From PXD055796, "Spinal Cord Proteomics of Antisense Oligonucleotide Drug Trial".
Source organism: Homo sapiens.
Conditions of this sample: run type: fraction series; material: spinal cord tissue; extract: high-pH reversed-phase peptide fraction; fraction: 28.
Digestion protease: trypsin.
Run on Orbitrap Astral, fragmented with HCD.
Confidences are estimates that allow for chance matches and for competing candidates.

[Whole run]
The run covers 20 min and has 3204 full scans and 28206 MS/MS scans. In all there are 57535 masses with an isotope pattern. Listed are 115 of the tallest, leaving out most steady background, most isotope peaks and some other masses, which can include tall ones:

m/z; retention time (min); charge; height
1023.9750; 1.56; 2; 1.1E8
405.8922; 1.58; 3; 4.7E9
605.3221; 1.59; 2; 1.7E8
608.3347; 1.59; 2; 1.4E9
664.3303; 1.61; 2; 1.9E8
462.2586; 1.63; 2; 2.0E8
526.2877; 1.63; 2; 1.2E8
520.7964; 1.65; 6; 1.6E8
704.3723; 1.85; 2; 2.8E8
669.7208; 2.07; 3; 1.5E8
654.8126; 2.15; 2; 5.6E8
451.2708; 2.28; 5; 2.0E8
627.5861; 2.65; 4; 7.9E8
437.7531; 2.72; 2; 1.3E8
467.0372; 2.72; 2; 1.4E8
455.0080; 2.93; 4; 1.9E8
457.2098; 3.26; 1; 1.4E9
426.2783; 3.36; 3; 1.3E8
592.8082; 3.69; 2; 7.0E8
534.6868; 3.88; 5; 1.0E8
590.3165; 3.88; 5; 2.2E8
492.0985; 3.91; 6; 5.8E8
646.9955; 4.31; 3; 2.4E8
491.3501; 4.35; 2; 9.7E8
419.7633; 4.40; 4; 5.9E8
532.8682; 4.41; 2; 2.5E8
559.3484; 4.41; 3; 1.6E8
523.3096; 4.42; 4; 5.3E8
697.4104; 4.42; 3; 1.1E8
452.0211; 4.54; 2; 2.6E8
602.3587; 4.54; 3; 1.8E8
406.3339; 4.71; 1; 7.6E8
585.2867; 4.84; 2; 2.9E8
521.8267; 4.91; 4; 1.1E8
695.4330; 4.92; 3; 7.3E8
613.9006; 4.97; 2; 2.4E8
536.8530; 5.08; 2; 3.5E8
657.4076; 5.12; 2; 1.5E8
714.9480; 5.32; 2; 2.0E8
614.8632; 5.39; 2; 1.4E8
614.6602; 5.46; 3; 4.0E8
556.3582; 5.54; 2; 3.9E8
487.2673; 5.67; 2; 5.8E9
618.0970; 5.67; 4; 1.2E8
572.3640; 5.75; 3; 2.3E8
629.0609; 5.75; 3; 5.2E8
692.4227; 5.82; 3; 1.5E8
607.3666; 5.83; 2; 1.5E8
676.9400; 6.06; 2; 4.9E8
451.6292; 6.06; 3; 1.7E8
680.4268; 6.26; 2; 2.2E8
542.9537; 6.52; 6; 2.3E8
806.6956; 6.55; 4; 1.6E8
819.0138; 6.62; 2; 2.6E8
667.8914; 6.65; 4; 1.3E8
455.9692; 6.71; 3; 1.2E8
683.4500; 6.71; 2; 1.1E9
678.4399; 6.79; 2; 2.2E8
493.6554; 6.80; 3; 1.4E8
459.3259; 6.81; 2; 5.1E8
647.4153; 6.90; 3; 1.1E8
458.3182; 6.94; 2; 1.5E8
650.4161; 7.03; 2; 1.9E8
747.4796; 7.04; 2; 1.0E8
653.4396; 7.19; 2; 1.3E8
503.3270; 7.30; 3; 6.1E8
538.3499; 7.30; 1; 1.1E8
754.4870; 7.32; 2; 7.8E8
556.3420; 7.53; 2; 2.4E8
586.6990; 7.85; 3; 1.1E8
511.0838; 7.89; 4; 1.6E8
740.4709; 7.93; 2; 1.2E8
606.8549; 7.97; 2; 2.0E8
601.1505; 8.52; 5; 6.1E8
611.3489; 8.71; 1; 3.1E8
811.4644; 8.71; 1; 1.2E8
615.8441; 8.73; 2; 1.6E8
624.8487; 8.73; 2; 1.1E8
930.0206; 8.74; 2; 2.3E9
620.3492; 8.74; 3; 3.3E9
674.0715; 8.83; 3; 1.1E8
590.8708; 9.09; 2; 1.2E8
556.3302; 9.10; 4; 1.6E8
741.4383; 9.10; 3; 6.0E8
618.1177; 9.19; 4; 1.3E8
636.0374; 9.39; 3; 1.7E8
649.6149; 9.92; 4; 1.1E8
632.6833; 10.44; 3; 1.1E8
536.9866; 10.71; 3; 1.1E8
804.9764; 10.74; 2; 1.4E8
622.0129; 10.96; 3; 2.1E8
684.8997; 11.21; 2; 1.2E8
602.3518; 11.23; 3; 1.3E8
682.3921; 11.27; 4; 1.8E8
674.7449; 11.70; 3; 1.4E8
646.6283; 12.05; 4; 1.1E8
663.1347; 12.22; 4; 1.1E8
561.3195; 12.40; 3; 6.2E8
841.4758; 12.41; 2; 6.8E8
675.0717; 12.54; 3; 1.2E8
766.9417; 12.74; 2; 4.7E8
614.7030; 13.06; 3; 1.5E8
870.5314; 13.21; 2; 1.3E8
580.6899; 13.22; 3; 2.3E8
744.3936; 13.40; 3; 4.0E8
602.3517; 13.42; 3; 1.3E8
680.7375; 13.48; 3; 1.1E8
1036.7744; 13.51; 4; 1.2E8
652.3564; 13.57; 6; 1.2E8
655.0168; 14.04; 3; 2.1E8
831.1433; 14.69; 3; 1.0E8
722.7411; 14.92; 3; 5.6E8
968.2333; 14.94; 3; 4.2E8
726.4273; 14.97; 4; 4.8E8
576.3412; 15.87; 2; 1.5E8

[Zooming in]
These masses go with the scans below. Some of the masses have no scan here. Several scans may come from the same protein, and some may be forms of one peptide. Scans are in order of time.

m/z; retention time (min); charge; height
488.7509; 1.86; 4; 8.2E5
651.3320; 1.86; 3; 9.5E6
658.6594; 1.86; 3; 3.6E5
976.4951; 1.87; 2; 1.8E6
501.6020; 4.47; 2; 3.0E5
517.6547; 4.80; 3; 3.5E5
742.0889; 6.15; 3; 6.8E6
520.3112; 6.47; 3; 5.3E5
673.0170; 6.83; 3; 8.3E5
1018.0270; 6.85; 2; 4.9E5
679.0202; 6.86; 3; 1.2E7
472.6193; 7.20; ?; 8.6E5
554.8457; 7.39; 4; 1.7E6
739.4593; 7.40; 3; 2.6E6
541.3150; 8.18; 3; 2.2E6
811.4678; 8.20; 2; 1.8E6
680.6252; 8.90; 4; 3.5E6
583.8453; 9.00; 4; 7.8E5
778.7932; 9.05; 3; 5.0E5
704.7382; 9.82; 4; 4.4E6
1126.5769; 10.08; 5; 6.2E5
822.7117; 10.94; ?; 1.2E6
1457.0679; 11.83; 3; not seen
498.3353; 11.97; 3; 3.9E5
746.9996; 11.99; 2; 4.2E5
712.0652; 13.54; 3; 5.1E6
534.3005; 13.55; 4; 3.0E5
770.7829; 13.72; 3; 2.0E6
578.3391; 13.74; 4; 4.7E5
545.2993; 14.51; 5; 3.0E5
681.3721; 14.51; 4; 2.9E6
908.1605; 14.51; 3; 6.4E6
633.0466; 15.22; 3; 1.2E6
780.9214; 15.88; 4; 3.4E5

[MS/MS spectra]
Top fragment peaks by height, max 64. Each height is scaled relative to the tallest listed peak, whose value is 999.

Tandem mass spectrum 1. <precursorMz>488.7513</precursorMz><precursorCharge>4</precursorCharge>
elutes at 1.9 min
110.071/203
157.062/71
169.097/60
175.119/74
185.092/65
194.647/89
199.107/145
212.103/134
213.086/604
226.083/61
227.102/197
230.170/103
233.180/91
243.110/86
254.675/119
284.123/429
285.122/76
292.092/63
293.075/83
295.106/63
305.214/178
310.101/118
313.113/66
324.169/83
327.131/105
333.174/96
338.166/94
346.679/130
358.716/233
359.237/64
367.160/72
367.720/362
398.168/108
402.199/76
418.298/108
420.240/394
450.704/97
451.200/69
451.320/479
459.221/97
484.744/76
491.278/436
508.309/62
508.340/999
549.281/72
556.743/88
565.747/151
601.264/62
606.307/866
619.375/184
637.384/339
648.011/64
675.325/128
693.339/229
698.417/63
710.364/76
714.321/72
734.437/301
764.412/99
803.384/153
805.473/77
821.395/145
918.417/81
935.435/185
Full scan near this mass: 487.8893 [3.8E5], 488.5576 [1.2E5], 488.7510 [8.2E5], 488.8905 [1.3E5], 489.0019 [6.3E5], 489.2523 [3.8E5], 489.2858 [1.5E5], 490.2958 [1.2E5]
Peaks accounted for:
508.340	y(2)
606.307	b(3)
213.086	int(PD)
451.320	y(1)
491.278	b(2)
284.123	int(PDA)
420.240	b(1)
367.720	y(4)^2
637.384	y(3)
734.437	y(4)
358.716	y(4)-H2O^2
693.339	b(4)
227.102	int(PE)
935.435	b(6)
619.375	y(3)-H2O
305.214	whole tag
803.384	b(5)-H2O
821.395	b(5)
199.107	int(PE-CO)
212.103	int(NP)
675.325	b(4)-H2O
254.675	y(2)^2
398.168	int(NPDA)
327.131	int(NPD)
243.110	int(QN)
918.417	b(6)-NH3
805.473	y(5)
185.092	int(PD-CO)
169.097	int(AP)
Top hit: (+304.21)-DADSQNPDAPEGK(+304.21) 99%
Source protein: Coatomer subunit alpha (COPA, P53621)

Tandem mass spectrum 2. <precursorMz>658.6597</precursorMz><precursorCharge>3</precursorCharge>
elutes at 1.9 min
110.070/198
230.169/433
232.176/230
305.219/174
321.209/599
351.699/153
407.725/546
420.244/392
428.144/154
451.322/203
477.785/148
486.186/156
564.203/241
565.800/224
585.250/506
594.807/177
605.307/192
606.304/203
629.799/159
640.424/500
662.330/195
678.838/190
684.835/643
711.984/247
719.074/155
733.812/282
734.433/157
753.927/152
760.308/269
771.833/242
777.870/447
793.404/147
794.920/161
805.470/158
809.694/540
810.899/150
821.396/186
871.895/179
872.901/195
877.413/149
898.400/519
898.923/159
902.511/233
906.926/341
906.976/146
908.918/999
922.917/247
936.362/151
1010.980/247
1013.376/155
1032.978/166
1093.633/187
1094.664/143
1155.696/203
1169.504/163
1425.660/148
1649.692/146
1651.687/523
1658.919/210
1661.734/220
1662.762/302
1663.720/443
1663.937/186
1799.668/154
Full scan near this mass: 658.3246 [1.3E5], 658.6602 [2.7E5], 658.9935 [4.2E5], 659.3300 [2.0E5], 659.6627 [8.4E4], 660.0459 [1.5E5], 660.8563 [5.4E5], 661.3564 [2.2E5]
Against scan 1, the neutral mass is about 21.98 Da heavier. Recurring here: that scan's b(1), b(3), b(5), y(1), y(4) and y(5).
Peaks accounted for:
684.835	y(10)^2
777.870	y(12)^2
420.244	b(1)
451.322	y(1)
606.304	b(3)
821.396	b(5)
1169.504	b(8)
805.470	y(5)
734.433	y(4)
793.404	a(5)
Top hit: (+304.21)-DADSQNPDAPEGK(+304.21), carrying a sodium ion in place of a proton (+21.982 Da) at an undetermined site 90%
Source protein: Coatomer subunit alpha (COPA, P53621)

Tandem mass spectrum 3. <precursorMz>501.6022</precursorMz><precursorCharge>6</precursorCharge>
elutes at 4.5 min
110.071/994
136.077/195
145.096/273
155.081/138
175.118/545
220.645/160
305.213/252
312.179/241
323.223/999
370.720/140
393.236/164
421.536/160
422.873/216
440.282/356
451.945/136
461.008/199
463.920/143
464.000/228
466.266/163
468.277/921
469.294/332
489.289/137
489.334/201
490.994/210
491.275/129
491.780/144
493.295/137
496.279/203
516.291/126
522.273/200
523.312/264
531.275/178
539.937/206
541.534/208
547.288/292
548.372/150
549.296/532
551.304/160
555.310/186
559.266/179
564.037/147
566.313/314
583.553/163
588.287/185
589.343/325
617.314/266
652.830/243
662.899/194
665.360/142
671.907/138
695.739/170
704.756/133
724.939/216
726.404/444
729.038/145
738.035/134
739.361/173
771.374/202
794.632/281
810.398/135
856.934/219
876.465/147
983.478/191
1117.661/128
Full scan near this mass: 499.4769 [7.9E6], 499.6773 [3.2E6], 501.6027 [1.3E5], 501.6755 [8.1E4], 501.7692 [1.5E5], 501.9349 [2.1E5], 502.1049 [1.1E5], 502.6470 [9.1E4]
Peaks accounted for: no assignments
Top hit: not identified

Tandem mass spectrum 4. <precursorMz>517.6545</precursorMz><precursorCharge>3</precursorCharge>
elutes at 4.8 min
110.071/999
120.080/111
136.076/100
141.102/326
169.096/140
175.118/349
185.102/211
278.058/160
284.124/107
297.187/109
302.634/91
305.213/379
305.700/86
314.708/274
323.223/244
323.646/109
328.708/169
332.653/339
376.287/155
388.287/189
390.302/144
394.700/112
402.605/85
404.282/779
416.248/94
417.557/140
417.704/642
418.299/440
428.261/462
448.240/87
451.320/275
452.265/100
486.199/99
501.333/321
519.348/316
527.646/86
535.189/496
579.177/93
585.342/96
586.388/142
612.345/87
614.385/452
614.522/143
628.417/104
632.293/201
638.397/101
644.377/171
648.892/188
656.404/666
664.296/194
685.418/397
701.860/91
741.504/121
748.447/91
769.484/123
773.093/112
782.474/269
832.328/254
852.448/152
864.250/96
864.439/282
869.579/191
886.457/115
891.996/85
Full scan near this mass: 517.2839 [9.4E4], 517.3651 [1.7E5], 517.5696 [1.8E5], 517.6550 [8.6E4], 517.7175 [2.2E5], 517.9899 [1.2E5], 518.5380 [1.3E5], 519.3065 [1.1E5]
Peaks accounted for:
110.071	imm(H)
656.404	b(3)
614.385	y(2)
418.299	b(1)
685.418	y(3)
305.213	whole tag
501.333	b(2)-H2O
519.348	b(2)
451.320	y(1)
782.474	y(4)
328.708	b(3)^2
390.302	a(1)
769.484	b(4)
628.417	a(3)
638.397	b(3)-H2O
136.076	imm(Y)
Top hit: (+304.21)-LTHIPAYK(+304.21) 99%
Source protein: Protein zer-1 homolog (ZER1, Q7Z7L7)

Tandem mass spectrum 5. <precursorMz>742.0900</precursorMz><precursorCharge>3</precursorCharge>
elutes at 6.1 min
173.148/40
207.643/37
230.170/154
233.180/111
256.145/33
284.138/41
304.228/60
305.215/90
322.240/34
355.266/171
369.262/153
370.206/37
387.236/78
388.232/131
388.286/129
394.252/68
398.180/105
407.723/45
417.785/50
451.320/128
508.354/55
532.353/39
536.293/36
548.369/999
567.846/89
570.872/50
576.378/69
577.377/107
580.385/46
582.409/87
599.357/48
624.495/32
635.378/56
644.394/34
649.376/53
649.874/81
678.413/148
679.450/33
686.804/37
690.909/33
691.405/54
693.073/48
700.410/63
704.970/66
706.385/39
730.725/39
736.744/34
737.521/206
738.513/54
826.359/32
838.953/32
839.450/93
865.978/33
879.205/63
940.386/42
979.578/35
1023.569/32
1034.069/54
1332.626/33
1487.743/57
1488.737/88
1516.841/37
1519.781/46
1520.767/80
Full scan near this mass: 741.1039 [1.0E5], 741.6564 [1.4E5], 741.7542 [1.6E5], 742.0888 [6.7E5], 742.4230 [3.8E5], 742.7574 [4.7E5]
Peaks accounted for:
548.369	y(2)
737.521	b(1)
369.262	b(1)^2
451.320	y(1)
398.180	int(PWN)
305.215	whole tag
567.846	b(4)^2
1488.737	y(9)+i
649.874	b(5)^2+i
1487.743	y(9)
691.405	b(6)-NH3^2
649.376	b(5)^2
417.785	b(2)^2
690.909	b(6)-H2O^2
838.953	b(8)^2
Top hit: (+304.21)-K(+304.21)PWNYTYDPK(+304.21) 99%
Source protein: Glycogenin-1 (GYG1, P46976)

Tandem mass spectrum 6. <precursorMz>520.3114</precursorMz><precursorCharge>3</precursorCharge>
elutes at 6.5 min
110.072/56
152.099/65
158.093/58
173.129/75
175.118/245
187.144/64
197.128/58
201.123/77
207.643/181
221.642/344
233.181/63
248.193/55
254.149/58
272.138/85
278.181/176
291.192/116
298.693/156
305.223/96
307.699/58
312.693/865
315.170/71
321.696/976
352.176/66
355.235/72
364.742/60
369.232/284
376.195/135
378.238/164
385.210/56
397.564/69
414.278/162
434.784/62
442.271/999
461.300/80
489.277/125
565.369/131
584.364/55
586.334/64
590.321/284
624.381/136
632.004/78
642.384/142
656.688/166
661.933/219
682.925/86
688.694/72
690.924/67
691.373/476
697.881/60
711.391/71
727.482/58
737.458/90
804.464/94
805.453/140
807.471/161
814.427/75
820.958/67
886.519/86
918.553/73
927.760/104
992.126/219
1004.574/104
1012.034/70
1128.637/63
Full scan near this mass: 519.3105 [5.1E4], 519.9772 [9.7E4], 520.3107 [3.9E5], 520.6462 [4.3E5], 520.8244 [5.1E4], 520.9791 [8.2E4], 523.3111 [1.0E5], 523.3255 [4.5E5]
Peaks accounted for:
442.271	b(1)
321.696	b(3)^2
312.693	b(3)-H2O^2
691.373	y(6)
221.642	b(1)^2
369.232	b(4)-H2O^2
590.321	y(5)
175.118	y(1)
278.181	b(2)^2
378.238	b(4)^2
414.278	a(1)
642.384	b(3)
624.381	b(3)-H2O
376.195	y(3)
489.277	y(4)
1004.574	y(9)
804.464	y(7)
737.458	b(4)-H2O
272.138	y(2)-NH3
201.123	int(LS)
173.129	int(LS-CO)
434.784	b(5)^2
158.093	y(1)-NH3
110.072	imm(H)
Top hit: (+304.21)-HLSLLTTLSNR 99%
Source protein: Vitamin D-binding protein (GC, P02774)

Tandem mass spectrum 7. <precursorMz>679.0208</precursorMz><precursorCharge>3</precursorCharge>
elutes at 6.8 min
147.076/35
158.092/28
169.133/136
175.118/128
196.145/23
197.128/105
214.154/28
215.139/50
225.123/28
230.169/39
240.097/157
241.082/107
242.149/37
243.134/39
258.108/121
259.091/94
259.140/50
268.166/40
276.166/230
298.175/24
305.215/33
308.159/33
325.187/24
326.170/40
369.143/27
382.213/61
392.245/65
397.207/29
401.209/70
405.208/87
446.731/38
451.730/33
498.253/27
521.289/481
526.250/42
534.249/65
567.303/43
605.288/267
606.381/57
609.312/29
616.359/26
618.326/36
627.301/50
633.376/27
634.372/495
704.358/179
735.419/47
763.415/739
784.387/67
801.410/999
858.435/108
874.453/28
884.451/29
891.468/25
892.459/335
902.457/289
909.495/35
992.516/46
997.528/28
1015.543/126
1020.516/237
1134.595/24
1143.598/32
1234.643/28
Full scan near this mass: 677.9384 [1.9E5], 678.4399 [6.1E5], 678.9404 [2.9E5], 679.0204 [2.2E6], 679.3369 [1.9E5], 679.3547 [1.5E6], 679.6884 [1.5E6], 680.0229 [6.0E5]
Peaks accounted for:
801.410	y(7)
763.415	b(4)
634.372	b(3)
521.289	b(2)
892.459	b(5)
902.457	y(8)
605.288	y(5)
1020.516	b(6)
276.166	y(2)
704.358	y(6)
240.097	int(EQ-H2O)
169.133	int(PV-CO)
175.118	y(1)
1015.543	y(9)
258.108	int(EQ)
241.082	int(EE-H2O)
197.128	int(PV)
259.091	int(EE)
405.208	y(3)
401.209	y(7)^2
784.387	y(7)-NH3
534.249	y(4)
392.245	b(1)
606.381	a(3)
627.301	int(PVAEET)
259.140	y(2)-NH3
215.139	int(LT)
735.419	a(4)
992.516	a(6)
526.250	int(PVAEE)
268.166	int(PVA)
243.134	int(EL)
242.149	int(QL)
305.215	whole tag
451.730	y(8)^2
1143.598	y(10)
884.451	y(8)-H2O
397.207	int(PVAE)
214.154	int(QL-CO)
1234.643	b(8)
997.528	y(9)-H2O
225.123	int(EL-H2O)
874.453	b(5)-H2O
158.092	y(1)-NH3
616.359	b(3)-H2O
298.175	int(TPV)
Top hit: (+304.21)-SELEEQLTPVAEETR 99%
Source protein: Apolipoprotein E (APOE, P02649)

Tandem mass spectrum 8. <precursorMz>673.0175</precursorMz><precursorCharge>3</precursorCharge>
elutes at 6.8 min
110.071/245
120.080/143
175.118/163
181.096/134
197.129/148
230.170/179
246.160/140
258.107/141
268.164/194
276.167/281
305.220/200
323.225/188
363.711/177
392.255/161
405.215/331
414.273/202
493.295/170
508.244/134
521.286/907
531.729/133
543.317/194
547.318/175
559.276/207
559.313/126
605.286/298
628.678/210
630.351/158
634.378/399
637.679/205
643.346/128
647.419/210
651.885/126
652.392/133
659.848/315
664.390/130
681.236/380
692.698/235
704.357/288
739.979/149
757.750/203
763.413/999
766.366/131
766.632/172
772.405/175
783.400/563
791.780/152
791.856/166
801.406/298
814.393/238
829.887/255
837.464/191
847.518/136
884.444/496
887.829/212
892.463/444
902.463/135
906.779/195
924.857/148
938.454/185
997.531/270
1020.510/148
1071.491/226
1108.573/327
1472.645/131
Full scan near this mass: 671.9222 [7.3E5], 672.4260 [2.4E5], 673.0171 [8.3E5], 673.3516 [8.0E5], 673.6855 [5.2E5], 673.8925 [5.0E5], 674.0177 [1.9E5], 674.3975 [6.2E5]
Against scan 7, this peptide measures about 18.01 Da lighter. Shared peaks include that scan's b(5), b(6), y(1), y(2), y(3), y(5), y(6) and y(7). Moved by the same mass: scan 7's y(8) to 884.444, y(9) to 997.531.
Peaks accounted for:
763.413	b(4)
521.286	b(2)
783.400	y(7)-H2O
884.444	y(8)
892.463	b(5)
634.378	b(3)
405.215	y(3)
1108.573	y(10)-NH3
605.286	y(5)
801.406	y(7)
704.357	y(6)
276.167	y(2)
997.531	y(9)
268.164	int(PVA)
493.295	a(2)
175.118	y(1)
1020.510	b(6)
197.129	int(LT(-18.01))
258.107	int(EQ)
181.096	int(T(-18.01)P)
Top hit: (+304.21)-SELEEQLT(-18.01)PVAEETR 70%
Source protein: Apolipoprotein E (APOE, P02649), if the peptide is right

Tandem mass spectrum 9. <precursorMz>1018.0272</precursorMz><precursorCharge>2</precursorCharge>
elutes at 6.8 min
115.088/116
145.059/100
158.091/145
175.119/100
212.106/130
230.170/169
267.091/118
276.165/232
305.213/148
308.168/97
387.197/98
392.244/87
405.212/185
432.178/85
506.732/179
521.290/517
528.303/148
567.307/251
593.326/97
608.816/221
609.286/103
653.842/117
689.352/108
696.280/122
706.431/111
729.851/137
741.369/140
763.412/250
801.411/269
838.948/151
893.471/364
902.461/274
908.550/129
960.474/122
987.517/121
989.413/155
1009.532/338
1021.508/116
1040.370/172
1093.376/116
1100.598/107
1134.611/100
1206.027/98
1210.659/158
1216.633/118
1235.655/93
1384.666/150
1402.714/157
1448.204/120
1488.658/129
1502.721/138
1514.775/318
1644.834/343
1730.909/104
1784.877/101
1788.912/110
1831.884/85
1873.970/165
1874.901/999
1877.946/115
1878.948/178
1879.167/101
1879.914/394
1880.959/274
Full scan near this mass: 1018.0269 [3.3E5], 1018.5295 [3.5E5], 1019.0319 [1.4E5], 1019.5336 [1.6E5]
Same neutral mass as scan 7, in a different charge state and at about the same time. Shared peaks include that scan's b(1), b(2), b(4), y(1), y(2), y(3), y(7) and y(8).
Peaks accounted for:
521.290	b(2)
1009.532	precursor-NH3^2
1514.775	y(13)
902.461	y(8)
801.411	y(7)
763.412	b(4)
276.165	y(2)
405.212	y(3)
1384.666	y(12)-NH3
305.213	whole tag
158.091	y(1)-NH3
1216.633	b(8)-H2O
175.119	y(1)
387.197	y(3)-H2O
392.244	b(1)
Top hit: (+304.21)-SELEEQLTPVAEETR 99%
Source protein: Apolipoprotein E (APOE, P02649)

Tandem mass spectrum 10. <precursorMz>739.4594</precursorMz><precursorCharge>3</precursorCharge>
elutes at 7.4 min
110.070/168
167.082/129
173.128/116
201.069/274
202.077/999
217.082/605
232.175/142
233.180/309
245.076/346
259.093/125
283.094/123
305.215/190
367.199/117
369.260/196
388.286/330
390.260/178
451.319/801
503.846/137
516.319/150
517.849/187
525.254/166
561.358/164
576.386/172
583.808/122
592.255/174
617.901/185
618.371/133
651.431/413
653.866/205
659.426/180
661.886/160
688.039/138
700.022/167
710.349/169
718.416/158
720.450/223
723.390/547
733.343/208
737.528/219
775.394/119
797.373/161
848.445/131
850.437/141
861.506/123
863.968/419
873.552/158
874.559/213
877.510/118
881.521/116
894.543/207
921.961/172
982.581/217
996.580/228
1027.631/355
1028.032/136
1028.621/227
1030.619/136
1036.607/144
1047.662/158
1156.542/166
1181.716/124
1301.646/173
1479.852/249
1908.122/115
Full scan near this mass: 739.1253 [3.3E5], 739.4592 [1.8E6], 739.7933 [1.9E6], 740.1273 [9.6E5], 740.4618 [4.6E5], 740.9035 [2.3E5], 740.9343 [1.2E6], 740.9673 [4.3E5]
Peaks accounted for:
451.319	y(1)
651.431	y(3)
1479.852	y(11)
982.581	y(6)
369.260	b(1)^2
305.215	whole tag
517.849	b(4)^2
617.901	b(6)^2
659.426	b(7)-H2O^2
561.358	b(5)^2
881.521	y(5)
Top hit: (+304.21)-K(+304.21)PSISITTESLK(+304.21) 99%
Source protein: Apoptotic chromatin condensation inducer in the nucleus (ACIN1, Q9UKV3)

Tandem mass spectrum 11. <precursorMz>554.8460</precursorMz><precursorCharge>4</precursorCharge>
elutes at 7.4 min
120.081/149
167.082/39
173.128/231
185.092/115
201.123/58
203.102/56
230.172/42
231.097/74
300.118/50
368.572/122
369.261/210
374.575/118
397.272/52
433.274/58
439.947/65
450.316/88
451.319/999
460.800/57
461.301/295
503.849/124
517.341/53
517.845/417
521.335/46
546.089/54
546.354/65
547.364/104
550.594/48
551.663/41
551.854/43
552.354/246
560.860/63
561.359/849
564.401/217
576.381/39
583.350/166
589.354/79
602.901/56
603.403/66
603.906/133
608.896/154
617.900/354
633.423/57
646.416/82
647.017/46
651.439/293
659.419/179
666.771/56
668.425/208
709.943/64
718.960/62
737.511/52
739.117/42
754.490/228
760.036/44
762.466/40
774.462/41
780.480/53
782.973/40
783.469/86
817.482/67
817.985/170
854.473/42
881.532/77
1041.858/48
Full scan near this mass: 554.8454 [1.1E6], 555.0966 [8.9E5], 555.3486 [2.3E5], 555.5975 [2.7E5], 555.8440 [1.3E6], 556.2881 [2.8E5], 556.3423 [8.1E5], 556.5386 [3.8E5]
The same neutral mass as scan 10, at another charge and at about the same time. The peaks in common include that scan's b(1)^2, b(4)^2, b(5)^2, b(6)^2, y(1), y(3) and y(5).
Peaks accounted for:
451.319	y(1)
561.359	b(5)^2
517.845	b(4)^2
617.900	b(6)^2
461.301	b(3)^2
651.439	y(3)
552.354	b(5)-H2O^2
173.128	int(SI-CO)
564.401	y(2)
369.261	b(1)^2
668.425	b(7)^2
659.419	b(7)-H2O^2
817.985	b(10)-H2O^2
608.896	b(6)-H2O^2
185.092	int(PS)
783.469	b(9)^2
881.532	y(5)
231.097	int(TE)
709.943	b(8)-H2O^2
718.960	b(8)^2
201.123	int(SI)
633.423	y(3)-H2O
203.102	int(TT)
780.480	y(4)
737.511	b(1)
550.594	precursor-NH3^4
774.462	b(9)-H2O^2
762.466	y(4)-H2O
167.082	int(PS-H2O)
Top hit: (+304.21)-K(+304.21)PSISITTESLK(+304.21) 99%
Source protein: Apoptotic chromatin condensation inducer in the nucleus (ACIN1, Q9UKV3)

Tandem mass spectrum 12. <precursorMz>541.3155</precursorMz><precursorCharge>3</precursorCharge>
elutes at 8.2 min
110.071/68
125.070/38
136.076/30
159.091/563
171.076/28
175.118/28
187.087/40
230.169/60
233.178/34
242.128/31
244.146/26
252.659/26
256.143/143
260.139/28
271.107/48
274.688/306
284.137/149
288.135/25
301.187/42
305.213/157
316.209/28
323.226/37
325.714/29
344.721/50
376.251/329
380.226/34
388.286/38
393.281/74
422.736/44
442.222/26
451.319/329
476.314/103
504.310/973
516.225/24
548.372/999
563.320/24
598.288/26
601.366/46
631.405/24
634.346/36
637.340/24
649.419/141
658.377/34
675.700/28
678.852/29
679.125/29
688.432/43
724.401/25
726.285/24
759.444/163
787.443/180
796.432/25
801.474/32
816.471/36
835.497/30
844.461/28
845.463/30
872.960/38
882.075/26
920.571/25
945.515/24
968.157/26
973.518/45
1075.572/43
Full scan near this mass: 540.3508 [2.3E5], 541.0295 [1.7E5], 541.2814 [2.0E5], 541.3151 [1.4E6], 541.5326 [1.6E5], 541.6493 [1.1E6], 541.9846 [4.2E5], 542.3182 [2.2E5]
Peaks accounted for:
548.372	y(2)
504.310	b(2)
159.091	imm(W)
376.251	b(1)
451.319	y(1)
274.688	y(2)^2
787.443	b(4)
759.444	a(4)
305.213	whole tag
284.137	int(PW)
256.143	int(PW-CO)
649.419	y(3)
476.314	a(2)
601.366	b(3)
973.518	b(5)
835.497	y(4)
260.139	int(WT-CO)
316.209	y(3)-H2O^2
288.135	int(WT)
631.405	y(3)-H2O
Top hit: (+304.21)-AQPWWTPK(+304.21) 99%
Source protein: Aspartyl/asparaginyl beta-hydroxylase (ASPH, Q12797)

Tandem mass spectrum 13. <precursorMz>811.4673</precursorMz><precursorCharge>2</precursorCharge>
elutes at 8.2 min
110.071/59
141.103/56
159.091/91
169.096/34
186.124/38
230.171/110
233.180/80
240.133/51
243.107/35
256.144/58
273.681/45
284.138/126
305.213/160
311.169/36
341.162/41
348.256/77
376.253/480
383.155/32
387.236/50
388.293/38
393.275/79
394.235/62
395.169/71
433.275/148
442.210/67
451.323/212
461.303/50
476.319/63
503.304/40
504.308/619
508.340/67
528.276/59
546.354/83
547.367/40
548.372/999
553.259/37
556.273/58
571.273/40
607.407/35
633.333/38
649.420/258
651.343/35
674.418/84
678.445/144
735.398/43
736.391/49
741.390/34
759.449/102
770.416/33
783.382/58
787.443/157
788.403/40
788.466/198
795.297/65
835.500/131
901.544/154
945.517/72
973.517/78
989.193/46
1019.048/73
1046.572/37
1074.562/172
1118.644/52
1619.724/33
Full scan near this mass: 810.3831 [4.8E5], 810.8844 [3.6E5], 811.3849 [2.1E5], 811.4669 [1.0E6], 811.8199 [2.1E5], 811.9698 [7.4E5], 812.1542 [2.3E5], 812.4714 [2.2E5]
Same neutral mass as scan 12, at another charge and at about the same time. The peaks in common include scan 12's b(1), b(2), b(4), b(5), y(1), y(2), y(3) and y(4).
Peaks accounted for:
548.372	y(2)
504.308	b(2)
376.253	b(1)
649.420	y(3)
451.323	y(1)
1074.562	b(6)
305.213	whole tag
787.443	b(4)
835.500	y(4)
284.138	int(PW)
759.449	a(4)
159.091	imm(W)
973.517	b(5)
348.256	a(1)
476.319	a(2)
256.144	int(PW-CO)
1118.644	y(6)
1046.572	a(6)
770.416	b(4)-NH3
Top hit: (+304.21)-AQPWWTPK(+304.21) 99%
Source protein: Aspartyl/asparaginyl beta-hydroxylase (ASPH, Q12797)

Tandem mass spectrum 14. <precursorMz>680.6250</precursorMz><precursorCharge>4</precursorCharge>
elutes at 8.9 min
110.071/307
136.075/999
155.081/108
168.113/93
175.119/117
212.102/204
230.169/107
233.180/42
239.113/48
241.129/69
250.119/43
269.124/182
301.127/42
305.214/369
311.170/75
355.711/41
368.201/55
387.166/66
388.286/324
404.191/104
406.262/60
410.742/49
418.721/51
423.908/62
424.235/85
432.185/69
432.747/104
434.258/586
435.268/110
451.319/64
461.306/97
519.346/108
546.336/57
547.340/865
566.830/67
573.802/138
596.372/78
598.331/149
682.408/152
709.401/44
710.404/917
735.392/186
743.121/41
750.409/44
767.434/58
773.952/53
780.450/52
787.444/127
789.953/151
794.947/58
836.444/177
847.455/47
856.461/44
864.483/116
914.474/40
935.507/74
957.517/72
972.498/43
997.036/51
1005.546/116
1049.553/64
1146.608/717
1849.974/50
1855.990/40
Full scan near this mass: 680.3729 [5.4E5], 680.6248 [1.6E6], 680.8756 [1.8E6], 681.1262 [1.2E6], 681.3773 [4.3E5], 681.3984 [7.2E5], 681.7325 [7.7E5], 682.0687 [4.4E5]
Peaks accounted for:
136.075	imm(Y)
710.404	b(3)
547.340	b(2)
1146.608	y(9)
434.258	b(1)
305.214	whole tag
110.071	imm(H)
212.102	int(PN)
735.392	y(5)
269.124	int(PGN)
836.444	y(6)
682.408	a(3)
789.953	y(10)^2
598.331	y(4)
573.802	y(9)^2
787.444	b(8)^2
175.119	y(1)
864.483	b(5)
1005.546	y(14)^2
435.268	y(3)
519.346	a(2)
155.081	int(PG)
596.372	int(YK(+304.21))
311.170	int(PNV)
935.507	y(7)
432.185	int(YPGN)
1049.553	y(8)
406.262	a(1)
767.434	int(GNYK(+304.21))
368.201	y(5)^2
997.036	y(14)-NH3^2
418.721	y(6)^2
239.113	int(TH)
301.127	int(HY)
1855.990	y(12)
Top hit: (+304.21)-ELYPGNYK(+304.21)PNVTHYFLR 99%
Source protein: NAD-dependent protein deacetylase sirtuin-3, mitochondrial (SIRT3, Q9NTG7)

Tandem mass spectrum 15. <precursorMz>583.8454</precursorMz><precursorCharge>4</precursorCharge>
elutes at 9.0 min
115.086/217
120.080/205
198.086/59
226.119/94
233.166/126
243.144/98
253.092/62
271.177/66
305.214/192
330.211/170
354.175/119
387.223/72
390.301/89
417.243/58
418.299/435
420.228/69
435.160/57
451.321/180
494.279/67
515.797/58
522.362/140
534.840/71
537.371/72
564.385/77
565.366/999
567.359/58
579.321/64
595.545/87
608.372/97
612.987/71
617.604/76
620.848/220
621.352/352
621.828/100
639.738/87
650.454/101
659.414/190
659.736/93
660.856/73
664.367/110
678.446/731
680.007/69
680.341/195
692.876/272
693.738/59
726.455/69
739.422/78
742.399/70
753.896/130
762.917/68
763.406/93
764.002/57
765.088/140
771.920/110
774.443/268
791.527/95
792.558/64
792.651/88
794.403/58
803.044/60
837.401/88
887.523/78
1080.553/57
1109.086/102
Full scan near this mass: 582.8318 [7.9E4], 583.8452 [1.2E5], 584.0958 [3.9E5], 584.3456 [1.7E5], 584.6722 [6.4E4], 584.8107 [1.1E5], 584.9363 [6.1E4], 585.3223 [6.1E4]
Peaks accounted for:
565.366	b(2)
678.446	b(3)
418.299	b(1)
621.352	y(8)^2+i
692.876	y(10)^2
774.443	y(4)
620.848	y(8)^2
120.080	imm(F)
305.214	whole tag
659.414	y(3)
451.321	y(1)
330.211	y(3)^2
522.362	y(2)
354.175	int(PQQ)
664.367	y(9)^2
650.454	a(3)
791.527	b(4)
226.119	int(PQ)
390.301	a(1)
887.523	y(5)
537.371	a(2)
253.092	int(DH)
Top hit: (+304.21)-LFIIRGSPQQIDHAK(+304.21) picked at isotope +1 55%; alternatively (+304.21)-LFIIRGSPQ(+0.98)QIDHAK(+304.21) 20%; alternatively (+304.21)-LFIIRGSPQQ(+0.98)IDHAK(+304.21) 15%
A deamidated peptide is hard to tell from a heavier isotope of the unmodified one.
Source protein: Far upstream element-binding protein 2 (KHSRP, Q92945)

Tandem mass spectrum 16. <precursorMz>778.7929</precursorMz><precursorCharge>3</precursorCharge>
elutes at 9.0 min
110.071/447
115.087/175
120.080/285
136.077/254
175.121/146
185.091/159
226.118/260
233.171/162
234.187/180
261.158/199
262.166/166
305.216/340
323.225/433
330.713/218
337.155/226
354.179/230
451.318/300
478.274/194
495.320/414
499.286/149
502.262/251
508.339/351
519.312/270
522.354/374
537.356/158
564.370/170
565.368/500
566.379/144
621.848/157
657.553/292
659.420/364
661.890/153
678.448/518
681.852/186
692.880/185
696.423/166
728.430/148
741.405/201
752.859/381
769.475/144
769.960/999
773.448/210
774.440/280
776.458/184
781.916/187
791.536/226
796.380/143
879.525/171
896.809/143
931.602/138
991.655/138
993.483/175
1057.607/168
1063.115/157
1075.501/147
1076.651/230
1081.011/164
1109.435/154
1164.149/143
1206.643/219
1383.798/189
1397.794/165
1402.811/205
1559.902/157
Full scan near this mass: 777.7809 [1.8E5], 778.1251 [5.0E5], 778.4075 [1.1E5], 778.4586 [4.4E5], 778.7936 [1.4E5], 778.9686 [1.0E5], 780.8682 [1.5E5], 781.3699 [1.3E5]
Peaks accounted for:
678.448	b(3)
565.368	b(2)
110.071	imm(H)
522.354	y(2)
659.420	y(3)
451.318	y(1)
120.080	imm(F)
774.440	y(4)
791.536	b(4)
499.286	y(6)-H2O^2
Top hit: (+304.21)-LFIIRGSPQ(+0.98)QIDHAK(+304.21) picked at isotope +2 50%; alternatively (+304.21)-LFIIRGSPQQ(+0.98)IDHAK(+304.21) picked at isotope +2 35%
Source protein: Far upstream element-binding protein 2 (KHSRP, Q92945)

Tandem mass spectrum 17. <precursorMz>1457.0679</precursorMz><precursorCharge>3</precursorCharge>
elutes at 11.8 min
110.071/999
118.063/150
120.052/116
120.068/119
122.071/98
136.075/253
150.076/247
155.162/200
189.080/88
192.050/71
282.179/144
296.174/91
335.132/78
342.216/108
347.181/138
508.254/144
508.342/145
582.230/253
Peaks accounted for: no assignments
Top hit: none found

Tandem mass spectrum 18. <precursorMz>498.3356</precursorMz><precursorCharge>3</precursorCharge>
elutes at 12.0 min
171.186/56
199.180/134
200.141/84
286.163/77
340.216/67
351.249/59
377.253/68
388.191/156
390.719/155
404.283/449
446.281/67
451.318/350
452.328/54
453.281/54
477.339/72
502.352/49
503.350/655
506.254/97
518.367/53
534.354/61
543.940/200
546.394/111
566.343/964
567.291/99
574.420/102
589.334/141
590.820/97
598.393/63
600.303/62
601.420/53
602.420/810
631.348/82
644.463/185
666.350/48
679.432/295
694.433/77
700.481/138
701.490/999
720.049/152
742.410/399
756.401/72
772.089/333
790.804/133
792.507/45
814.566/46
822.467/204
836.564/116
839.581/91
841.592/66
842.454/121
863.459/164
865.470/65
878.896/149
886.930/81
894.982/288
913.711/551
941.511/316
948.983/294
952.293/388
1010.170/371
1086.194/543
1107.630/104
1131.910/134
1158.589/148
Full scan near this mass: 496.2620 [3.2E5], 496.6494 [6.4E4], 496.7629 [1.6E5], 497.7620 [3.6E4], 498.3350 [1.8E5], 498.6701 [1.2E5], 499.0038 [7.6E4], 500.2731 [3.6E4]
Peaks accounted for:
701.490	b(4)
566.343	y(2)
602.420	b(3)
503.350	b(2)
404.283	b(1)
451.318	y(1)
679.432	y(3)
574.420	a(3)
340.216	y(3)^2
814.566	b(5)
792.507	y(4)
Top hit: (+304.21)-VVVVILDK(+304.21) 99%
Source protein: Mitotic spindle assembly checkpoint protein MAD2B (MAD2L2, Q9UI95)

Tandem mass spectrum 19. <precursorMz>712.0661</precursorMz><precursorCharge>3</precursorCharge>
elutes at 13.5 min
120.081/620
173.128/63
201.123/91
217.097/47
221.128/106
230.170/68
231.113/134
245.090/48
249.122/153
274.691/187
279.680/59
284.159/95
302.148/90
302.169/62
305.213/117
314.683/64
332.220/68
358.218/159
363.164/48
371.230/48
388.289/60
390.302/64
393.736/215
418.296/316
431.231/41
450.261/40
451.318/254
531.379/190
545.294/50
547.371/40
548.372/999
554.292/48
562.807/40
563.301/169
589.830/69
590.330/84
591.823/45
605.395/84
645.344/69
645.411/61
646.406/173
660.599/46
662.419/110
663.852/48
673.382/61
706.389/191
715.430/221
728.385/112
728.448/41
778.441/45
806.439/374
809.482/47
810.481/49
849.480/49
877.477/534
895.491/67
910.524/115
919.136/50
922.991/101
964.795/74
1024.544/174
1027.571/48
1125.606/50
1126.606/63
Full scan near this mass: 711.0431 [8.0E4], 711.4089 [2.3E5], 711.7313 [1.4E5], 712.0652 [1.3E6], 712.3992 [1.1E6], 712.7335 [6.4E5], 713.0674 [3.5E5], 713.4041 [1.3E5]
Peaks accounted for:
548.372	y(2)
120.081	imm(F)
877.477	b(5)
806.439	b(4)
418.296	b(1)
451.318	y(1)
706.389	precursor-NH3^3
531.379	b(2)
274.691	y(2)^2
1024.544	b(6)
646.406	b(3)
249.122	int(FT)
231.113	int(FT-H2O)
305.213	whole tag
910.524	y(5)
662.419	y(3)
221.128	int(FT-CO)
284.159	int(TVT-H2O)
201.123	int(TV)
390.302	a(1)
1126.606	b(7)+i
173.128	int(TV-CO)
302.169	int(TVT)
1125.606	b(7)
849.480	a(5)
810.481	y(4)+i
363.164	int(TFN)
809.482	y(4)
778.441	a(4)
Top hit: (+304.21)-IIDC(+57.02)AFTVTFNPK(+304.21) 99%
Source protein: Methionine aminopeptidase 2 (METAP2, P50579)

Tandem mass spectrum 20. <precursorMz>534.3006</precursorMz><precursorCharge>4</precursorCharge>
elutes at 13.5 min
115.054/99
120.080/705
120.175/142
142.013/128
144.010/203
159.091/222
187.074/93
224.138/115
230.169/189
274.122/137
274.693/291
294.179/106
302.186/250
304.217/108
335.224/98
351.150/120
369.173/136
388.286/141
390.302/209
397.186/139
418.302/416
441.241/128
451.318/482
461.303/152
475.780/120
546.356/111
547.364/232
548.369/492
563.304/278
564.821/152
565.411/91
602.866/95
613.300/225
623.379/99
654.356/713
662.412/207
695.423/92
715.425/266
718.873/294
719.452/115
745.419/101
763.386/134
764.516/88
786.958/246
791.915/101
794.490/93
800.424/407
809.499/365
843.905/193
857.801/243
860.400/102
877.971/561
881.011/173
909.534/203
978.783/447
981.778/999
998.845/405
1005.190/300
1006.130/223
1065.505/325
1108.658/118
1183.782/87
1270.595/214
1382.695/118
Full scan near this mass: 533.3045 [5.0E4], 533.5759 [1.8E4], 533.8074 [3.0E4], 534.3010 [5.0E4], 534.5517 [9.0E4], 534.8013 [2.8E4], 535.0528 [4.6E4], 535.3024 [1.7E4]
The same neutral mass as scan 19, in a different charge state and at about the same time. Shared peaks include scan 19's b(1), y(1), y(2), y(2)^2, y(3) and y(4).
Peaks accounted for:
120.080	imm(F)
548.369	y(2)
451.318	y(1)
418.302	b(1)
809.499	y(4)
274.693	y(2)^2
390.302	a(1)
662.412	y(3)
Top hit: (+304.21)-IIDC(+57.02)AFTVTFNPK(+304.21) 90%
Source protein: Methionine aminopeptidase 2 (METAP2, P50579)

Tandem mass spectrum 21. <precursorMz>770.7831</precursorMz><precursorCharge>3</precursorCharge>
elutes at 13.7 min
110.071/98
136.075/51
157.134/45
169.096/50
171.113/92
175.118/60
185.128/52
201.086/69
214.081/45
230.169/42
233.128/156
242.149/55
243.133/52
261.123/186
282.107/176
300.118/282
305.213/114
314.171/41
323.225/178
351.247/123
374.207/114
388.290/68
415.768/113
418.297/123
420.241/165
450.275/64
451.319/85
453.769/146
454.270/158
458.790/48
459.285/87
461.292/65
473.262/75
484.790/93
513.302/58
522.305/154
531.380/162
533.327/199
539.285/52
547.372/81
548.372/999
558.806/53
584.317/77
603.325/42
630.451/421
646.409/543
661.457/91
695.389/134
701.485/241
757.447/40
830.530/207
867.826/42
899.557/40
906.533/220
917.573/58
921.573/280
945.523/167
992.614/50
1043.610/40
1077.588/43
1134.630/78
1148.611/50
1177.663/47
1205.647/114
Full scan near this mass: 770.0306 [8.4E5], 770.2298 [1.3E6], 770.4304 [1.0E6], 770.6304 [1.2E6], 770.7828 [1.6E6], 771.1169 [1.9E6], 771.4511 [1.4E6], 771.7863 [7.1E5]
Peaks accounted for:
548.372	y(2)
630.451	b(3)
921.573	y(5)
701.485	b(4)
830.530	b(5)
531.380	b(2)
418.297	b(1)
305.213	whole tag
374.207	int(PYL)
1205.647	b(9)
661.457	y(3)
451.319	y(1)
1134.630	b(8)
461.292	y(5)^2
917.573	b(6)
242.149	int(GAL)
136.075	imm(Y)
992.614	y(6)
1177.663	a(9)
1077.588	b(7)
899.557	b(6)-H2O
Top hit: (+304.21)-LLVAESC(+57.02)GALAPYLPK(+304.21) 99%
Source protein: RAB11-binding protein RELCH (RELCH, Q9P260)

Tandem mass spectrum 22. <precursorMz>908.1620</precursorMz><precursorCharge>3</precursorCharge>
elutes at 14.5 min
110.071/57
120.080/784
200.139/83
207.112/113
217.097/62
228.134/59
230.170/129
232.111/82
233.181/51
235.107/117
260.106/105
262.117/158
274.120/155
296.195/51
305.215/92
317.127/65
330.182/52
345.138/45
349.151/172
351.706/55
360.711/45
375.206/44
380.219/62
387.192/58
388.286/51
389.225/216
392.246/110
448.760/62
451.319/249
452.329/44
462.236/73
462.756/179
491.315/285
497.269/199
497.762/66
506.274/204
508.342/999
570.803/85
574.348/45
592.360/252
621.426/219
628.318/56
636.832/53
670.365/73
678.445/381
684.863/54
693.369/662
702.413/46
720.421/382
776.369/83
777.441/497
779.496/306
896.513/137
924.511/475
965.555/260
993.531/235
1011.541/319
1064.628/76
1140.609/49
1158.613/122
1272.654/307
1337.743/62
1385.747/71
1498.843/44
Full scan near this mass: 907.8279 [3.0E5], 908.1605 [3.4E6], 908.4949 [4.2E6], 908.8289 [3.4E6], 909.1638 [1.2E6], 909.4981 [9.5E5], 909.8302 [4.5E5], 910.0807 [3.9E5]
Peaks accounted for:
508.342	y(2)
120.080	imm(F)
777.441	b(5)
924.511	b(6)
720.421	b(4)
678.445	y(4)
1011.541	b(7)
1272.654	b(9)
779.496	y(5)
491.315	b(2)
965.555	y(7)
592.360	b(3)
451.319	y(1)
993.531	b(7)-H2O
621.426	y(3)
349.151	int(SFN)
262.117	int(FN)
274.120	int(LC(+57.02))
896.513	a(6)
1158.613	b(8)
235.107	int(FS)
207.112	int(FS-CO)
392.246	b(1)
260.106	int(C(+57.02)V)
305.215	whole tag
200.139	int(NI-CO)
232.111	int(C(+57.02)V-CO)
1064.628	y(8)
462.236	int(SFNI)
1385.747	b(10)
317.127	int(C(+57.02)VG)
217.097	int(FS-H2O)
1337.743	y(10)
228.134	int(NI)
1140.609	b(8)-H2O
702.413	b(4)-H2O
345.138	int(GETG)
574.348	b(3)-H2O
Top hit: (+304.21)-SVTQGFSFNILC(+57.02)VGETGIGK(+304.21) 99%
Source protein: Septin-8 (SEPTIN8, Q92599)

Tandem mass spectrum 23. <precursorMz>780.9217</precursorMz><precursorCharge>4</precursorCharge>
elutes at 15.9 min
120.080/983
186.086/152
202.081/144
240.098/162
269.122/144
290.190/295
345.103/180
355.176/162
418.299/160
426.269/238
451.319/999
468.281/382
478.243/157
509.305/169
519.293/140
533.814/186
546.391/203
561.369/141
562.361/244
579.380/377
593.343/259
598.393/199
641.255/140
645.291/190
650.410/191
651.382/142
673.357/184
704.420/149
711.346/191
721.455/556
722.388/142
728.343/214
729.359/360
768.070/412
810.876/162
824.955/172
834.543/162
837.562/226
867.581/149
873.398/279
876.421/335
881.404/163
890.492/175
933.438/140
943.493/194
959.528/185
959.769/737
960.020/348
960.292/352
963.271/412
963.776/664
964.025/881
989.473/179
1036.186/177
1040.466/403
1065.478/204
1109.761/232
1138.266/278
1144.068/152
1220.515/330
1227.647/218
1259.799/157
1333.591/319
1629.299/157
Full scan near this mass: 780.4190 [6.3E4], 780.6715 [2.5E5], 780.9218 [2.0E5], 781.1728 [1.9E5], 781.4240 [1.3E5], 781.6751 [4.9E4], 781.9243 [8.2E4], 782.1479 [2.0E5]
Peaks accounted for:
451.319	y(1)
120.080	imm(F)
721.455	y(4)
468.281	b(1)
579.380	y(2)
729.359	b(3)
876.421	b(4)
1220.515	b(7)
1333.591	b(8)
290.190	y(2)^2
562.361	y(2)-NH3
711.346	b(3)-H2O
650.410	y(3)
345.103	int(NDD)
834.543	y(5)
1259.799	y(10)
704.420	y(4)-NH3
561.369	y(2)-H2O
Top hit: (+304.21)-YC(+57.02)TFNDDIQGTAAVALAGLLAAQK(+304.21) picked at isotope +1 90%
Source protein: NAD-dependent malic enzyme, mitochondrial (ME2, P23368)

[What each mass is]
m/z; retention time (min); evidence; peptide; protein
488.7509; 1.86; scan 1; (+304.21)-DADSQNPDAPEGK(+304.21); COPA
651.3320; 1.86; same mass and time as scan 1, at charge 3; (+304.21)-DADSQNPDAPEGK(+304.21); COPA
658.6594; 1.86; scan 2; (+304.21)-DADSQNPDAPEGK(+304.21) with a sodium ion in place of a proton (+21.982 Da); the site is not settled; COPA
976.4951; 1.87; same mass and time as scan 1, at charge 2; (+304.21)-DADSQNPDAPEGK(+304.21); COPA
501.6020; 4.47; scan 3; unlabelled; -
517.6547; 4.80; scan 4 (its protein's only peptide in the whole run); (+304.21)-LTHIPAYK(+304.21); ZER1 (rests on one peptide)
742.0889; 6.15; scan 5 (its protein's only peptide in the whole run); (+304.21)-K(+304.21)PWNYTYDPK(+304.21); GYG1 (rests on one peptide)
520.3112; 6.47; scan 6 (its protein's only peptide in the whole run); (+304.21)-HLSLLTTLSNR; GC (rests on one peptide)
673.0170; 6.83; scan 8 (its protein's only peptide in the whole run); (+304.21)-SELEEQLT(-18.01)PVAEETR (uncertain); APOE, if the peptide is right (rests on one peptide)
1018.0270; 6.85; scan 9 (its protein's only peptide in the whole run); (+304.21)-SELEEQLTPVAEETR; APOE (rests on one peptide)
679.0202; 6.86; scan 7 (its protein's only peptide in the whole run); (+304.21)-SELEEQLTPVAEETR; APOE (rests on one peptide)
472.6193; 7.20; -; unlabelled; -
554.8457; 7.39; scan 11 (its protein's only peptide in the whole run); (+304.21)-K(+304.21)PSISITTESLK(+304.21); ACIN1 (rests on one peptide)
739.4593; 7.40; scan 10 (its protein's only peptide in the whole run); (+304.21)-K(+304.21)PSISITTESLK(+304.21); ACIN1 (rests on one peptide)
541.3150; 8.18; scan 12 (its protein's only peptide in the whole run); (+304.21)-AQPWWTPK(+304.21); ASPH (rests on one peptide)
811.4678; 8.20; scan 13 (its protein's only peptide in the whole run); (+304.21)-AQPWWTPK(+304.21); ASPH (rests on one peptide)
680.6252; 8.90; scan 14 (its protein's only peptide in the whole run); (+304.21)-ELYPGNYK(+304.21)PNVTHYFLR; SIRT3 (rests on one peptide)
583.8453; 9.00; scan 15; (+304.21)-LFIIRGSPQQIDHAK(+304.21) picked at isotope +1 (uncertain); KHSRP
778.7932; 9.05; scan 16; (+304.21)-LFIIRGSPQ(+0.98)QIDHAK(+304.21) picked at isotope +2 (uncertain); KHSRP
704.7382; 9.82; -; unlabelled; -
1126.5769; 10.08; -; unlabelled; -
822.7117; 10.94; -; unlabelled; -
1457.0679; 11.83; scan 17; unlabelled; -
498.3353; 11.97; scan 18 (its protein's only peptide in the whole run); (+304.21)-VVVVILDK(+304.21); MAD2L2 (rests on one peptide)
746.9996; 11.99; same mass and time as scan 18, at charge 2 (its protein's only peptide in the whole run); (+304.21)-VVVVILDK(+304.21); MAD2L2 (rests on one peptide)
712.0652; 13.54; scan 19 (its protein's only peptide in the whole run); (+304.21)-IIDC(+57.02)AFTVTFNPK(+304.21); METAP2 (rests on one peptide)
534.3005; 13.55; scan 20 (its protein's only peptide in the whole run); (+304.21)-IIDC(+57.02)AFTVTFNPK(+304.21); METAP2 (rests on one peptide)
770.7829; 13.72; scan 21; (+304.21)-LLVAESC(+57.02)GALAPYLPK(+304.21); RELCH
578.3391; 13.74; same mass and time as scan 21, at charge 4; (+304.21)-LLVAESC(+57.02)GALAPYLPK(+304.21); RELCH
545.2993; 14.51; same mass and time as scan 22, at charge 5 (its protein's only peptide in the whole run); (+304.21)-SVTQGFSFNILC(+57.02)VGETGIGK(+304.21); SEPTIN8 (rests on one peptide)
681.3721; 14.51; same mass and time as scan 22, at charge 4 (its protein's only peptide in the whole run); (+304.21)-SVTQGFSFNILC(+57.02)VGETGIGK(+304.21); SEPTIN8 (rests on one peptide)
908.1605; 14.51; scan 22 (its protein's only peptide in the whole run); (+304.21)-SVTQGFSFNILC(+57.02)VGETGIGK(+304.21); SEPTIN8 (rests on one peptide)
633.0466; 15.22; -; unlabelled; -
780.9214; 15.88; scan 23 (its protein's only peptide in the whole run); (+304.21)-YC(+57.02)TFNDDIQGTAAVALAGLLAAQK(+304.21) picked at isotope +1; ME2 (rests on one peptide)